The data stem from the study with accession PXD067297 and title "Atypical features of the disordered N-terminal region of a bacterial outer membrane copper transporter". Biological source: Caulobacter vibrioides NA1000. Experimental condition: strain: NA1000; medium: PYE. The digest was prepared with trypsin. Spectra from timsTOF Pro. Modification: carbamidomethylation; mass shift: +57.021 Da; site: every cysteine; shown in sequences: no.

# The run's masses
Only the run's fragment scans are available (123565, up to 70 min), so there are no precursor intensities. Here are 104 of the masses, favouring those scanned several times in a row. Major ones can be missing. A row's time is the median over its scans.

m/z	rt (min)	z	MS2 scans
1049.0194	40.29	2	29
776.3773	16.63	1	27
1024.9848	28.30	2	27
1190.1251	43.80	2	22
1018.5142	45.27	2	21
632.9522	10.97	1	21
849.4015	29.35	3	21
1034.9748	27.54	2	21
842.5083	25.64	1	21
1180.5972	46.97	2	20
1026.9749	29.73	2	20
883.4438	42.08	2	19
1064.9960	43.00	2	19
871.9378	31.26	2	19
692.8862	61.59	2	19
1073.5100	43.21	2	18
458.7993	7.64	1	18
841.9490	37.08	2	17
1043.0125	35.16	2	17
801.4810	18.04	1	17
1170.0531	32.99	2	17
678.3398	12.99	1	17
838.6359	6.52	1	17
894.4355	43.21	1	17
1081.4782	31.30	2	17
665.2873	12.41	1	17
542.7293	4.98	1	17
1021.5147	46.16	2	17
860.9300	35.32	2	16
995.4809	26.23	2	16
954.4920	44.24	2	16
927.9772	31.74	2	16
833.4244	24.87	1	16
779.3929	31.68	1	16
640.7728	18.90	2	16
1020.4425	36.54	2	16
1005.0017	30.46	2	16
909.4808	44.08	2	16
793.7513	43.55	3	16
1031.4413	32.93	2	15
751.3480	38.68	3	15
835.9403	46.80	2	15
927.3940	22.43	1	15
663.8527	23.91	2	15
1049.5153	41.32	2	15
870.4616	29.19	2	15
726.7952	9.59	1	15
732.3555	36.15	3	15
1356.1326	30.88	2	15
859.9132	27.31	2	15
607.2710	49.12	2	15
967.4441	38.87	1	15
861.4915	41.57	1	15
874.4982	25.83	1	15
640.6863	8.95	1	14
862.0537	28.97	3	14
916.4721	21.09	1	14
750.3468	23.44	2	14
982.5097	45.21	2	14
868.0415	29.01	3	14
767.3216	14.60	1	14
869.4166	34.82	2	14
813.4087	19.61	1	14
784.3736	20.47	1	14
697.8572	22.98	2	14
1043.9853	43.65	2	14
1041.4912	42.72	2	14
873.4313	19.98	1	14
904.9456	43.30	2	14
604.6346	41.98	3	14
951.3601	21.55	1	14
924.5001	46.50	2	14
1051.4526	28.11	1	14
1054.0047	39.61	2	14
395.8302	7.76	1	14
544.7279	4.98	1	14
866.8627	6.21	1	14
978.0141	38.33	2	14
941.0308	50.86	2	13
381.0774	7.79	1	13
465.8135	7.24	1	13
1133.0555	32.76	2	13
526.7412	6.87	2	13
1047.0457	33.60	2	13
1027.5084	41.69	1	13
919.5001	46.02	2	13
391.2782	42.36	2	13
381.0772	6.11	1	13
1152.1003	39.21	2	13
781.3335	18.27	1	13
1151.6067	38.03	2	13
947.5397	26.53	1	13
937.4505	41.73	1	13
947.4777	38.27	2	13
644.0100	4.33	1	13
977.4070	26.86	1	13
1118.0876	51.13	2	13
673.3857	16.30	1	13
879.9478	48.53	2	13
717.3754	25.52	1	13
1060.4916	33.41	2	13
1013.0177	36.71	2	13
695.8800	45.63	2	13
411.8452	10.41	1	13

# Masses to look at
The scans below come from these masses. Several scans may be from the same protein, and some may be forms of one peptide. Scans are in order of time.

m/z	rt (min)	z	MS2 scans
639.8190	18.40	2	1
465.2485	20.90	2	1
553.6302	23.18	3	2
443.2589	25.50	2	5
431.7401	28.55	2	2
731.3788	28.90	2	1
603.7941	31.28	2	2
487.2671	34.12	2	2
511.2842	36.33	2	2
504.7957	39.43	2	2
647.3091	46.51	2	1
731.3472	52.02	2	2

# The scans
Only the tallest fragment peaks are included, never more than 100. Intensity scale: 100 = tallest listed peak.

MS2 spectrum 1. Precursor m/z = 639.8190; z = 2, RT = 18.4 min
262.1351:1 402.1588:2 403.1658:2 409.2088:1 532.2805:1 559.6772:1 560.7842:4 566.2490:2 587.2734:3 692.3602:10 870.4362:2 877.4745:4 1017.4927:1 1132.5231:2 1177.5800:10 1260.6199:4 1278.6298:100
Proposed peptide: TGGGEGKPSVFDK, almost certain, 99%
Protein: Pentapeptide repeat protein (CCNA_02343, A0A0H3C8U2)
Fragment ions: 262.1351 (y2), 402.1588 (b5), 409.2088 (y3), 532.2805 (y10++), 560.7842 (y11++), 587.2734 (b7), 692.3602 (y6), 870.4362 (b10), 877.4745 (y8), 1017.4927 (b11), 1132.5231 (b12), 1177.5800 (y12), 1278.6298 (prec)

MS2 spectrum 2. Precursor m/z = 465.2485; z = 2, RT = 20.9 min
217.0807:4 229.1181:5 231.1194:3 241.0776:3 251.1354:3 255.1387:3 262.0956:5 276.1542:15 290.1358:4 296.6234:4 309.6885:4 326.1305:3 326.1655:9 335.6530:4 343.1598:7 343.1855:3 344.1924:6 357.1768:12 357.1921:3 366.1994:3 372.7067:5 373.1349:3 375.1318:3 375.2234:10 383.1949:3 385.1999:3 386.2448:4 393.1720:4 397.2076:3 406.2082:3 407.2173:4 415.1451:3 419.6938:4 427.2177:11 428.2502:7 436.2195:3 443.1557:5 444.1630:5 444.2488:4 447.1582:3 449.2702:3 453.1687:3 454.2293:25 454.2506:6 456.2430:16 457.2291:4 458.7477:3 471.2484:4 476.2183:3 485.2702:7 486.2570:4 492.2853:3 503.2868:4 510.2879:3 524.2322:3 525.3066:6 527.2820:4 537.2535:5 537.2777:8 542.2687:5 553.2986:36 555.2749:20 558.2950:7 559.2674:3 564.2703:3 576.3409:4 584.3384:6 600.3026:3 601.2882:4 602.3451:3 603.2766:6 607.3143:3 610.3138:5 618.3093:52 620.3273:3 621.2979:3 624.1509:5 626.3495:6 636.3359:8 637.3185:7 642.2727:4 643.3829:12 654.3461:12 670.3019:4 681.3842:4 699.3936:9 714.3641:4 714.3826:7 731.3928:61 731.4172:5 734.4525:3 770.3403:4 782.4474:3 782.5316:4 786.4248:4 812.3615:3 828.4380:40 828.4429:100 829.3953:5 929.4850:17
Proposed peptide: TPLDQVKE, almost certain, 99%
Protein: DUF1353 domain-containing protein (CCNA_00218, A0A0H3C324)
Fragment ions: 229.1181 (int LD), 276.1542 (y2), 343.1598 (int DQV), 357.1768 (int LDQ), 357.1921 (y6-H2O++), 366.1994 (y6++), 375.2234 (y3), 406.2082 (y7-NH3++), 427.2177 (b4), 454.2293 (int PLDQ), 456.2430 (prec-H2O++), 485.2702 (y4-H2O), 486.2570 (y4-NH3), 503.2868 (y4), 527.2820 (a5), 553.2986 (int PLDQV), 555.2749 (b5), 600.3026 (y5-H2O), 601.2882 (y5-NH3), 618.3093 (y5), 626.3495 (a6), 636.3359 (b6-H2O), 637.3185 (b6-NH3), 654.3461 (b6), 714.3641 (y6-NH3), 731.3928 (y6), 782.4474 (b7), 828.4429 (y7)

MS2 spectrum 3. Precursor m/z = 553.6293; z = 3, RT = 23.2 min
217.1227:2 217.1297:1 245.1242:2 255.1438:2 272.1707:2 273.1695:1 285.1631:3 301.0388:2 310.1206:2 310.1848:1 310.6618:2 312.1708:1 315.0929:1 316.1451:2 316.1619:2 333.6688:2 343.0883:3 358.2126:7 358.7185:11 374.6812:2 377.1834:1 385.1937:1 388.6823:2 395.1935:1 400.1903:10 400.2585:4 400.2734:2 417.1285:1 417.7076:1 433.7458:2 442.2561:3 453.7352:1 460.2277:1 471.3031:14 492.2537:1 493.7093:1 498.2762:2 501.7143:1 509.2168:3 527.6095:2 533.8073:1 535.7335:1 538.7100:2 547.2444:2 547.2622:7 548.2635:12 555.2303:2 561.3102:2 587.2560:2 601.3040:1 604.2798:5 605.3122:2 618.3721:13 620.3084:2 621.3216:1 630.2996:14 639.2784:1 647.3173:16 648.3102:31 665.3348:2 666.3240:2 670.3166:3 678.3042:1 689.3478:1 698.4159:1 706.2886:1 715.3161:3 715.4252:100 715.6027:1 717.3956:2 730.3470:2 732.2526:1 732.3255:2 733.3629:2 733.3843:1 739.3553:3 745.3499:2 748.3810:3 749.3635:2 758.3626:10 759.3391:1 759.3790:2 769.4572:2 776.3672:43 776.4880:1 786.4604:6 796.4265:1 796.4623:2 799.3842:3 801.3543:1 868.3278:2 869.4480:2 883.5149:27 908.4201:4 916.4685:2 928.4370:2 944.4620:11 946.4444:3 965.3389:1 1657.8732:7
Proposed peptide: RQDFTQPAPFAKPR, almost certain, 99%
Protein: DUF1353 domain-containing protein (CCNA_00218, A0A0H3C324)
Fragment ions: 255.1438 (y2-NH3), 272.1707 (y2), 285.1631 (b2), 316.1451 (b5-NH3++), 358.2126 (y6++), 377.1834 (int FTQ), 388.6823 (b6++), 400.1903 (b3), 433.7458 (y8-NH3++), 442.2561 (y8++), 471.3031 (y4), 547.2622 (b4), 618.3721 (y5), 648.3102 (b5), 715.4252 (y6), 758.3626 (b6-H2O), 759.3391 (b6-NH3), 776.3672 (b6), 786.4604 (y7), 883.5149 (y8), 944.4620 (b8)

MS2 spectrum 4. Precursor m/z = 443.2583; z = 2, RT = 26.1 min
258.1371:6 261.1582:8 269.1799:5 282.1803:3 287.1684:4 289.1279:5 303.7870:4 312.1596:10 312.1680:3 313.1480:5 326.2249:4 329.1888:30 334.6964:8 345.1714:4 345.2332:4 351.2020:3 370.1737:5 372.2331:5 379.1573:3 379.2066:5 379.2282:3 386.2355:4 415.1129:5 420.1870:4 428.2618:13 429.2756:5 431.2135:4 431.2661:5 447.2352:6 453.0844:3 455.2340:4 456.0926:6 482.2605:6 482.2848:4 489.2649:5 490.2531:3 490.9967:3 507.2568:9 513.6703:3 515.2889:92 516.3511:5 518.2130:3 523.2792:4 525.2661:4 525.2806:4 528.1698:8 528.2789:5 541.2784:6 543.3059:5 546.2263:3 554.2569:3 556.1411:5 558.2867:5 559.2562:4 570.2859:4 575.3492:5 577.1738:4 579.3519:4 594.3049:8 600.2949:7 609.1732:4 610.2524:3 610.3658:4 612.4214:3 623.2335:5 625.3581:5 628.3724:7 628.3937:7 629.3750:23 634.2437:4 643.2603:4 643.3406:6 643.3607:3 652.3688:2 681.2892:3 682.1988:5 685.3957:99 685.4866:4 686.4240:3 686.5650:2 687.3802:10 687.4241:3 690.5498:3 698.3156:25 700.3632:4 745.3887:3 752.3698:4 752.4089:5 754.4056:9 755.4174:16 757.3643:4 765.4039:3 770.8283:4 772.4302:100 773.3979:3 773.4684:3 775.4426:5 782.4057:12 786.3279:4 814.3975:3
Proposed peptide: LSGLSVPGR, almost certain, 99%
Protein: Pentapeptide repeat protein (CCNA_02343, A0A0H3C8U2)
Fragment ions: 312.1680 (y3-NH3), 329.1888 (y3), 334.6964 (y7-NH3++), 428.2618 (y4), 515.2889 (y5), 610.3658 (y6-H2O), 628.3724 (y6), 685.3957 (y7), 754.4056 (y8-H2O), 755.4174 (y8-NH3), 772.4302 (y8)

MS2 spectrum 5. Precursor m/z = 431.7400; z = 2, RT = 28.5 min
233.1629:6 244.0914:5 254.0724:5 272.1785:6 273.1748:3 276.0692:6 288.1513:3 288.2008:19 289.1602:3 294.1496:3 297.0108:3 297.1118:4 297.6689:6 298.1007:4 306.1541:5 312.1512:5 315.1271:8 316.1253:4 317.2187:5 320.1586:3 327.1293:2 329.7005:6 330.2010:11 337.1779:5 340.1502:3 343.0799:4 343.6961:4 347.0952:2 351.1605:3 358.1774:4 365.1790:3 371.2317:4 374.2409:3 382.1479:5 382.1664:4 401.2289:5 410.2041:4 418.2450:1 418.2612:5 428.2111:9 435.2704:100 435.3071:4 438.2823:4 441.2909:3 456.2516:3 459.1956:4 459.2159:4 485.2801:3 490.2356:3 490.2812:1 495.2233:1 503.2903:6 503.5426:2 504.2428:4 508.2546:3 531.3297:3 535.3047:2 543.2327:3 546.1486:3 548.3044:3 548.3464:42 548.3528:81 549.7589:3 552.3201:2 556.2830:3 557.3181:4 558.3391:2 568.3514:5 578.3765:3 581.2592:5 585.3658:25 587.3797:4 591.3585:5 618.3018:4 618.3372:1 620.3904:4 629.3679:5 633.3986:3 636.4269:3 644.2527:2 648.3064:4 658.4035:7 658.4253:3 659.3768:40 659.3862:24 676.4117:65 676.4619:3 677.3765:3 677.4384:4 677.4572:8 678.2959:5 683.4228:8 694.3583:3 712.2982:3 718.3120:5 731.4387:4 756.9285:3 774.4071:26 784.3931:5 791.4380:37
Proposed peptide: ADQIFLR, almost certain, 99%
Protein: DUF1353 domain-containing protein (CCNA_00218, A0A0H3C324)
Fragment ions: 244.0914 (int DQ), 288.2008 (y2), 298.1007 (b3-NH3), 315.1271 (b3), 374.2409 (int IFL), 410.2041 (b4-H2O), 418.2450 (y3-NH3), 428.2111 (b4), 435.2704 (y3), 504.2428 (int DQIF), 531.3297 (y4-NH3), 548.3528 (y4), 659.3862 (y5-NH3), 676.4117 (y5), 774.4071 (y6-NH3), 791.4380 (y6)

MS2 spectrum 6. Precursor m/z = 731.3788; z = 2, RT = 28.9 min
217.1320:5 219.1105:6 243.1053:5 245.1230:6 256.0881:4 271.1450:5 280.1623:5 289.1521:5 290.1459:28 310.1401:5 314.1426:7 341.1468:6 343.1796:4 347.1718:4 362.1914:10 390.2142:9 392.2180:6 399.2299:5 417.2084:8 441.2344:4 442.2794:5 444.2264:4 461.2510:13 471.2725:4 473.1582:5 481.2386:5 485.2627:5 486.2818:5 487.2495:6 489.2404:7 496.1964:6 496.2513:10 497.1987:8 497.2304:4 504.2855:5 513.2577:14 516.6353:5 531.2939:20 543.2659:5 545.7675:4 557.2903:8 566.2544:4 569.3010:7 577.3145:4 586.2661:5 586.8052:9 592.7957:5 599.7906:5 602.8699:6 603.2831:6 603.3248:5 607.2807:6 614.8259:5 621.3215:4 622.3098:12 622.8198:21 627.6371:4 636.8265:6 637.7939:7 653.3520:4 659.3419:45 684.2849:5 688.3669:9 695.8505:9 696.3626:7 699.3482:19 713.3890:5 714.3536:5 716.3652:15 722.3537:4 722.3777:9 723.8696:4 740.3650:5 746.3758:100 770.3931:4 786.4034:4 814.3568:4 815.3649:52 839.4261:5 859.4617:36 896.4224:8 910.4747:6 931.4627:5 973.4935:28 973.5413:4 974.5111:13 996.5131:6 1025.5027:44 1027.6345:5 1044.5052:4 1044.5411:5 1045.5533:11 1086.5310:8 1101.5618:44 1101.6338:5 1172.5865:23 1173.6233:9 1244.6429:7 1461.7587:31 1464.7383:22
Proposed peptide: AFAAGANLSGANLER, almost certain, 99%
Protein: Pentapeptide repeat protein (CCNA_02343, A0A0H3C8U2)
Fragment ions: 219.1105 (b2), 243.1053 (int GAN), 290.1459 (b3), 314.1426 (int AGAN), 343.1796 (b4-H2O), 399.2299 (y3-H2O), 487.2495 (y9++), 489.2404 (b6), 531.2939 (y4), 586.2661 (b7-NH3), 586.8052 (y12++), 603.2831 (b7), 622.3098 (y13++), 659.3419 (y6), 688.3669 (a8), 695.8505 (y14++), 699.3482 (b8-NH3), 716.3652 (b8), 722.3777 (prec-H2O++), 746.3758 (y7), 859.4617 (y8), 931.4627 (b11), 973.4935 (y9), 1044.5411 (y10), 1101.5618 (y11), 1172.5865 (y12)

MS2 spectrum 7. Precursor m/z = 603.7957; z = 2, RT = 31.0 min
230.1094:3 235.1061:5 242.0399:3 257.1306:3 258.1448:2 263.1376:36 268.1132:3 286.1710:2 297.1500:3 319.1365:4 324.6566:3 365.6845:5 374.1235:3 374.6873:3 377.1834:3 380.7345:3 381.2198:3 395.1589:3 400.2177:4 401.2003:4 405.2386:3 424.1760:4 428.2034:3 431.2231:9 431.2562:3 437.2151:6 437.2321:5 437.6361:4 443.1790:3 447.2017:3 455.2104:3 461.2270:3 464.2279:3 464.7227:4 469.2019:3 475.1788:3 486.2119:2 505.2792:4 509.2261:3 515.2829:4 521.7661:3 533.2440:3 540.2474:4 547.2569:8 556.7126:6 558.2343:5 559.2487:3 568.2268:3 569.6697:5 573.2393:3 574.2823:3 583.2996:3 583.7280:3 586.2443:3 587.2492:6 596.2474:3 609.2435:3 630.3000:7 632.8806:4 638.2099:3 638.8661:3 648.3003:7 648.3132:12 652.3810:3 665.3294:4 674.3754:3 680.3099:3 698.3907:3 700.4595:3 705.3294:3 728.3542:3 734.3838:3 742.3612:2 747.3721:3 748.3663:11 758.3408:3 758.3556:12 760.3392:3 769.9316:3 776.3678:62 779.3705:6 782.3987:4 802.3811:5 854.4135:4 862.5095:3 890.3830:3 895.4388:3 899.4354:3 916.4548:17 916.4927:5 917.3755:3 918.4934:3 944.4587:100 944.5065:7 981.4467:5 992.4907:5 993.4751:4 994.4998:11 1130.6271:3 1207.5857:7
Against scan 3, the neutral mass is about 452.29 Da lighter. The peaks in common include scan 3's b4, b5, b6 and b8. Moved by the same mass: scan 3's y6 to 263.1376 (y2 here), y8 to 431.2231 (y4 here).
Proposed peptide: RQDFTQPAPF, highly likely, 95%
Protein: DUF1353 domain-containing protein (CCNA_00218, A0A0H3C324)
Fragment ions: 263.1376 (y2), 324.6566 (b5++), 377.1834 (int FTQ), 428.2034 (b7-H2O++), 431.2231 (y4), 437.2151 (b7++), 464.2279 (b8-NH3++), 547.2569 (b4), 630.3000 (b5-H2O), 648.3132 (b5), 748.3663 (a6), 758.3556 (b6-H2O), 776.3678 (b6), 916.4548 (a8), 944.4587 (b8)

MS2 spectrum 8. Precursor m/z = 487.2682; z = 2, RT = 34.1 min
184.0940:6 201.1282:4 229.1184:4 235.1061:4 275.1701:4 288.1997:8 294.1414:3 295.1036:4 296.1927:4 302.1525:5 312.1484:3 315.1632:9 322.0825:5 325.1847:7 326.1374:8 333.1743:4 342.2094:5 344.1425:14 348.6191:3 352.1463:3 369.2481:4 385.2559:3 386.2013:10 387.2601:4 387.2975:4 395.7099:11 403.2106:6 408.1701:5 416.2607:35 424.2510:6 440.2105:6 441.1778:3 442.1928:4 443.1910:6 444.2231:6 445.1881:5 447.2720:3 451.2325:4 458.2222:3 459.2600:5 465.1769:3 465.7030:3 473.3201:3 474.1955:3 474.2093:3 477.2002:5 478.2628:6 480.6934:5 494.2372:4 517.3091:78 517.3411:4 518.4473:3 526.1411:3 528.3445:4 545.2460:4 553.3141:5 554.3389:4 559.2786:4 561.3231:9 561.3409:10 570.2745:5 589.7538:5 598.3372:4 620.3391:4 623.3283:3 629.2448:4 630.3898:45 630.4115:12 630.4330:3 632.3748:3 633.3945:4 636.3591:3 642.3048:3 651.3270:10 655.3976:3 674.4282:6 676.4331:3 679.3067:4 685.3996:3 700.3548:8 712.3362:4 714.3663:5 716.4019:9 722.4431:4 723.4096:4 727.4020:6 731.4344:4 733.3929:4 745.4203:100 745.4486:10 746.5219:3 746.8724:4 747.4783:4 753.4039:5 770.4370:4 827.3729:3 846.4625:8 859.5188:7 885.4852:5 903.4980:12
Proposed peptide: DLDLTGAIR, almost certain, 98%
Protein: Pentapeptide repeat protein (CCNA_02343, A0A0H3C8U2)
Fragment ions: 229.1184 (b2), 288.1997 (y2), 326.1374 (b3-H2O), 342.2094 (y3-NH3), 344.1425 (b3), 416.2607 (y4), 478.2628 (prec-H2O++), 517.3091 (y5), 630.3898 (y6), 727.4020 (y7-H2O), 745.4203 (y7)

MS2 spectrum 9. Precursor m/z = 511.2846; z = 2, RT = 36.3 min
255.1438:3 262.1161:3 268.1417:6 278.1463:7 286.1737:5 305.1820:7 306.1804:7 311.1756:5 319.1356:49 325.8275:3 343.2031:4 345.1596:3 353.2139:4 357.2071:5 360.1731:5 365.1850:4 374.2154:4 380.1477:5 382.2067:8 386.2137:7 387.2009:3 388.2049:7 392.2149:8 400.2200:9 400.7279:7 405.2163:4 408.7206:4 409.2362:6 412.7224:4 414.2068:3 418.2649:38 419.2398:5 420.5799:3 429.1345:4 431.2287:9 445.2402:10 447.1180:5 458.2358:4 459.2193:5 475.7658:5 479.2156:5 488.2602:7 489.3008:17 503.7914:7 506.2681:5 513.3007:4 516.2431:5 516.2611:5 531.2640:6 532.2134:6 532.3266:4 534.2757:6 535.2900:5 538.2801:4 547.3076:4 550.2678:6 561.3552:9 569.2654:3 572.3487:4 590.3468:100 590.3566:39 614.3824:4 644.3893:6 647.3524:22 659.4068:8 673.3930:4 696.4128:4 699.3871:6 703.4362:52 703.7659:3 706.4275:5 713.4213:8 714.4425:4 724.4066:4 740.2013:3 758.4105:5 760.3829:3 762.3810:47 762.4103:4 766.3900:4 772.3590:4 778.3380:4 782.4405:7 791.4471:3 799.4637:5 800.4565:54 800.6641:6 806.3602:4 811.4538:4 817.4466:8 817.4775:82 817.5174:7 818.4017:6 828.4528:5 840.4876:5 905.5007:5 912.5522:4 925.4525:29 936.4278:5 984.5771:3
Proposed peptide: GFNLTALSAK, almost certain, 99%
Protein: Pentapeptide repeat protein (CCNA_02343, A0A0H3C8U2)
Fragment ions: 262.1161 (int FN), 286.1737 (int LTA), 305.1820 (y3), 319.1356 (b3), 400.2200 (int NLTA), 400.7279 (y8-NH3++), 409.2362 (y8++), 414.2068 (b4-H2O), 418.2649 (y4), 489.3008 (y5), 516.2431 (b5-NH3), 572.3487 (y6-H2O), 590.3468 (y6), 699.3871 (b7-H2O), 703.4362 (y7), 799.4637 (y8-H2O), 800.4565 (y8-NH3), 817.4775 (y8)

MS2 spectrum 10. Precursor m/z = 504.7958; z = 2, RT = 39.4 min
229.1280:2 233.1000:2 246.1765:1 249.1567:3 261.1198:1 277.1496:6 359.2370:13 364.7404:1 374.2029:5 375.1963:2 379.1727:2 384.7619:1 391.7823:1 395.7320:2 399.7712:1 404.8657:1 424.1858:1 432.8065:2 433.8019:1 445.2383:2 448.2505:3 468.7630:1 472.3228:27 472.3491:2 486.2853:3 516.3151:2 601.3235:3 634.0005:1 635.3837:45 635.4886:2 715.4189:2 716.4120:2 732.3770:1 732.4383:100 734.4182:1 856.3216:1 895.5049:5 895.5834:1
Proposed peptide: LYPYLLAR, almost certain, 99%
Protein: Chromosome replication regulator protein HdaA (hdaA, A0A0H3C884)
Fragment ions: 229.1280 (y2-NH3), 249.1567 (a2), 261.1198 (int YP), 277.1496 (b2), 359.2370 (y3), 374.2029 (b3), 424.1858 (int YPY), 448.2505 (y7++), 472.3228 (y4), 635.3837 (y5), 715.4189 (y6-NH3), 732.4383 (y6), 895.5049 (y7)

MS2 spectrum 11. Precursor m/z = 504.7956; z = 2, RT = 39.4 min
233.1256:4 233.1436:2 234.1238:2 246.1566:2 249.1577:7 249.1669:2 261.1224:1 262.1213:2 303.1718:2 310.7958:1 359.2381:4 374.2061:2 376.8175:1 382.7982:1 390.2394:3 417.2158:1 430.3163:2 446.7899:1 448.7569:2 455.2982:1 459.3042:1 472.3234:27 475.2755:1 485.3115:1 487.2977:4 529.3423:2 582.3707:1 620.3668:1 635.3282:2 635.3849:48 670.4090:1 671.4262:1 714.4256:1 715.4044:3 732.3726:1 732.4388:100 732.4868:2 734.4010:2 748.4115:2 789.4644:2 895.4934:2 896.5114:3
The same precursor as scan 10 and at about the same time. Recurring here: scan 10's b3, y3, y4, y5, y6 and y7.
Proposed peptide: LYPYLLAR, almost certain, 99%
Protein: Chromosome replication regulator protein HdaA (hdaA, A0A0H3C884)
Fragment ions: 233.1256 (int YP-CO), 246.1566 (y2), 249.1577 (a2), 261.1224 (int YP), 359.2381 (y3), 374.2061 (b3), 390.2394 (int YLL), 455.2982 (y4-NH3), 472.3234 (y4), 635.3849 (y5), 715.4044 (y6-NH3), 732.4388 (y6), 895.4934 (y7)

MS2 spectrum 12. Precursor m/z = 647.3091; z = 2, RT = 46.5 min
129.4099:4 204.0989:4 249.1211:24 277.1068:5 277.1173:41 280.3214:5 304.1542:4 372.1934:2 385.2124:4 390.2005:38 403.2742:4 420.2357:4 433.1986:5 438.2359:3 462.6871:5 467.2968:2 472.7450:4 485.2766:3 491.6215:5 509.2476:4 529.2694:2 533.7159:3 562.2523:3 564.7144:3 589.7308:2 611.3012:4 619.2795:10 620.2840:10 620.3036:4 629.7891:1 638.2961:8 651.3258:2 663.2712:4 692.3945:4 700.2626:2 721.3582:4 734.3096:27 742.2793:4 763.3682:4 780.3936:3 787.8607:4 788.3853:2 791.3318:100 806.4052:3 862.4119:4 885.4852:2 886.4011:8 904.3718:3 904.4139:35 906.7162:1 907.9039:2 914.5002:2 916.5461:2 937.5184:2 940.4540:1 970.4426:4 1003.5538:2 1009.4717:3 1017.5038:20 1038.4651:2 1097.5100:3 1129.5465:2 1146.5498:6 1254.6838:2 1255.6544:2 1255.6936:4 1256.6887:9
Proposed peptide: FELLGDWEER, almost certain, 99%
Protein: Cysteine desulfurase subunit SufE (sufE, A0A0H3C7C1)
Fragment ions: 249.1211 (a2), 277.1173 (b2), 372.1934 (b3-H2O), 390.2005 (b3), 433.1986 (y3), 485.2766 (b4-H2O), 509.2476 (y8++), 619.2795 (y4), 638.2961 (prec-H2O++), 734.3096 (y5), 791.3318 (y6), 886.4011 (y7-H2O), 904.4139 (y7), 1017.5038 (y8), 1146.5498 (y9)

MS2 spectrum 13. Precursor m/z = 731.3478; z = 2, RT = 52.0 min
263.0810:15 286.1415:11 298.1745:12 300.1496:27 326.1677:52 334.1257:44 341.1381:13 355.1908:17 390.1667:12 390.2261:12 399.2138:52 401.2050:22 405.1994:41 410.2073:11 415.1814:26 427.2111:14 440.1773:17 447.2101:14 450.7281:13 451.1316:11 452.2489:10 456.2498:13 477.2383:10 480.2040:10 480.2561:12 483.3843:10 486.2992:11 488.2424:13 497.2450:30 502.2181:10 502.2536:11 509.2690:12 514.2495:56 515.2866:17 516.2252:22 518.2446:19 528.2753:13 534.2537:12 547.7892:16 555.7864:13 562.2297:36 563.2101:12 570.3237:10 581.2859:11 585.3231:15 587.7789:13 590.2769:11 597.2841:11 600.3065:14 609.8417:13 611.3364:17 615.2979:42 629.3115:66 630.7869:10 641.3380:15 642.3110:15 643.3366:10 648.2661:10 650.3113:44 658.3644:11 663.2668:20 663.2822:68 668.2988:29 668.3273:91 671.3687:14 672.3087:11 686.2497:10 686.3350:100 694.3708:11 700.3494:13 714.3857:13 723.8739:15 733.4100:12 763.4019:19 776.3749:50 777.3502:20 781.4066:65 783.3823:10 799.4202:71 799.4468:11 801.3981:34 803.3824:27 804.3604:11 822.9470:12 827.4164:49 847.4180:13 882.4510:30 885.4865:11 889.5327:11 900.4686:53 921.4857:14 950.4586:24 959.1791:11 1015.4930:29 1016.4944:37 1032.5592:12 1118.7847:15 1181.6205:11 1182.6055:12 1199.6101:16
Proposed peptide: TSPIDTALTDLADE, almost certain, 99%
Protein: Cysteine desulfurase subunit SufE (sufE, A0A0H3C7C1)
Fragment ions: 286.1415 (b3), 298.1745 (int SPI), 334.1257 (y3), 401.2050 (int IDTA), 415.1814 (int DLAD), 447.2101 (y4), 514.2495 (b5), 562.2297 (y5), 597.2841 (b6-H2O), 611.3364 (int PIDTAL), 615.2979 (b6), 663.2822 (y6), 668.3273 (b7-H2O), 686.3350 (b7), 776.3749 (y7), 781.4066 (b8-H2O), 799.4202 (b8), 847.4180 (y8), 882.4510 (b9-H2O), 900.4686 (b9), 1015.4930 (b10), 1016.4944 (b10 isotope), 1181.6205 (b12-H2O), 1199.6101 (b12)

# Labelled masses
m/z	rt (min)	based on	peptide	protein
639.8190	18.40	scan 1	TGGGEGKPSVFDK	Pentapeptide repeat protein (A0A0H3C8U2)
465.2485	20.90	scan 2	TPLDQVKE	DUF1353 domain-containing protein (A0A0H3C324)
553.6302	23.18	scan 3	RQDFTQPAPFAKPR	DUF1353 domain-containing protein (A0A0H3C324)
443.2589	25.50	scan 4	LSGLSVPGR	Pentapeptide repeat protein (A0A0H3C8U2)
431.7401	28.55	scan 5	ADQIFLR	DUF1353 domain-containing protein (A0A0H3C324)
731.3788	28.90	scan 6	AFAAGANLSGANLER	Pentapeptide repeat protein (A0A0H3C8U2)
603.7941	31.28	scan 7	RQDFTQPAPF	DUF1353 domain-containing protein (A0A0H3C324)
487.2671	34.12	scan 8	DLDLTGAIR	Pentapeptide repeat protein (A0A0H3C8U2)
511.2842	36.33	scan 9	GFNLTALSAK	Pentapeptide repeat protein (A0A0H3C8U2)
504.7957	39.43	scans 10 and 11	LYPYLLAR	hdaA
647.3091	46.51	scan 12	FELLGDWEER	sufE
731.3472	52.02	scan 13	TSPIDTALTDLADE	sufE

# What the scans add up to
- Scans 1, 4, 6, 8 and 9: 5 peptides of Pentapeptide repeat protein (CCNA_02343, A0A0H3C8U2). These scans cover residues 46-54, 145-159, 263-275, 286-295 and 401-409 of its 419 residues.
- Scans 2, 3, 5 and 7: 4 peptides of DUF1353 domain-containing protein (CCNA_00218, A0A0H3C324). These scans cover residues 130-136, 176-189 and 231-238 of its 248 residues.
- Scans 12 and 13: 2 peptides of Cysteine desulfurase subunit SufE (sufE, A0A0H3C7C1). These scans cover residues 2-25 of its 141 residues.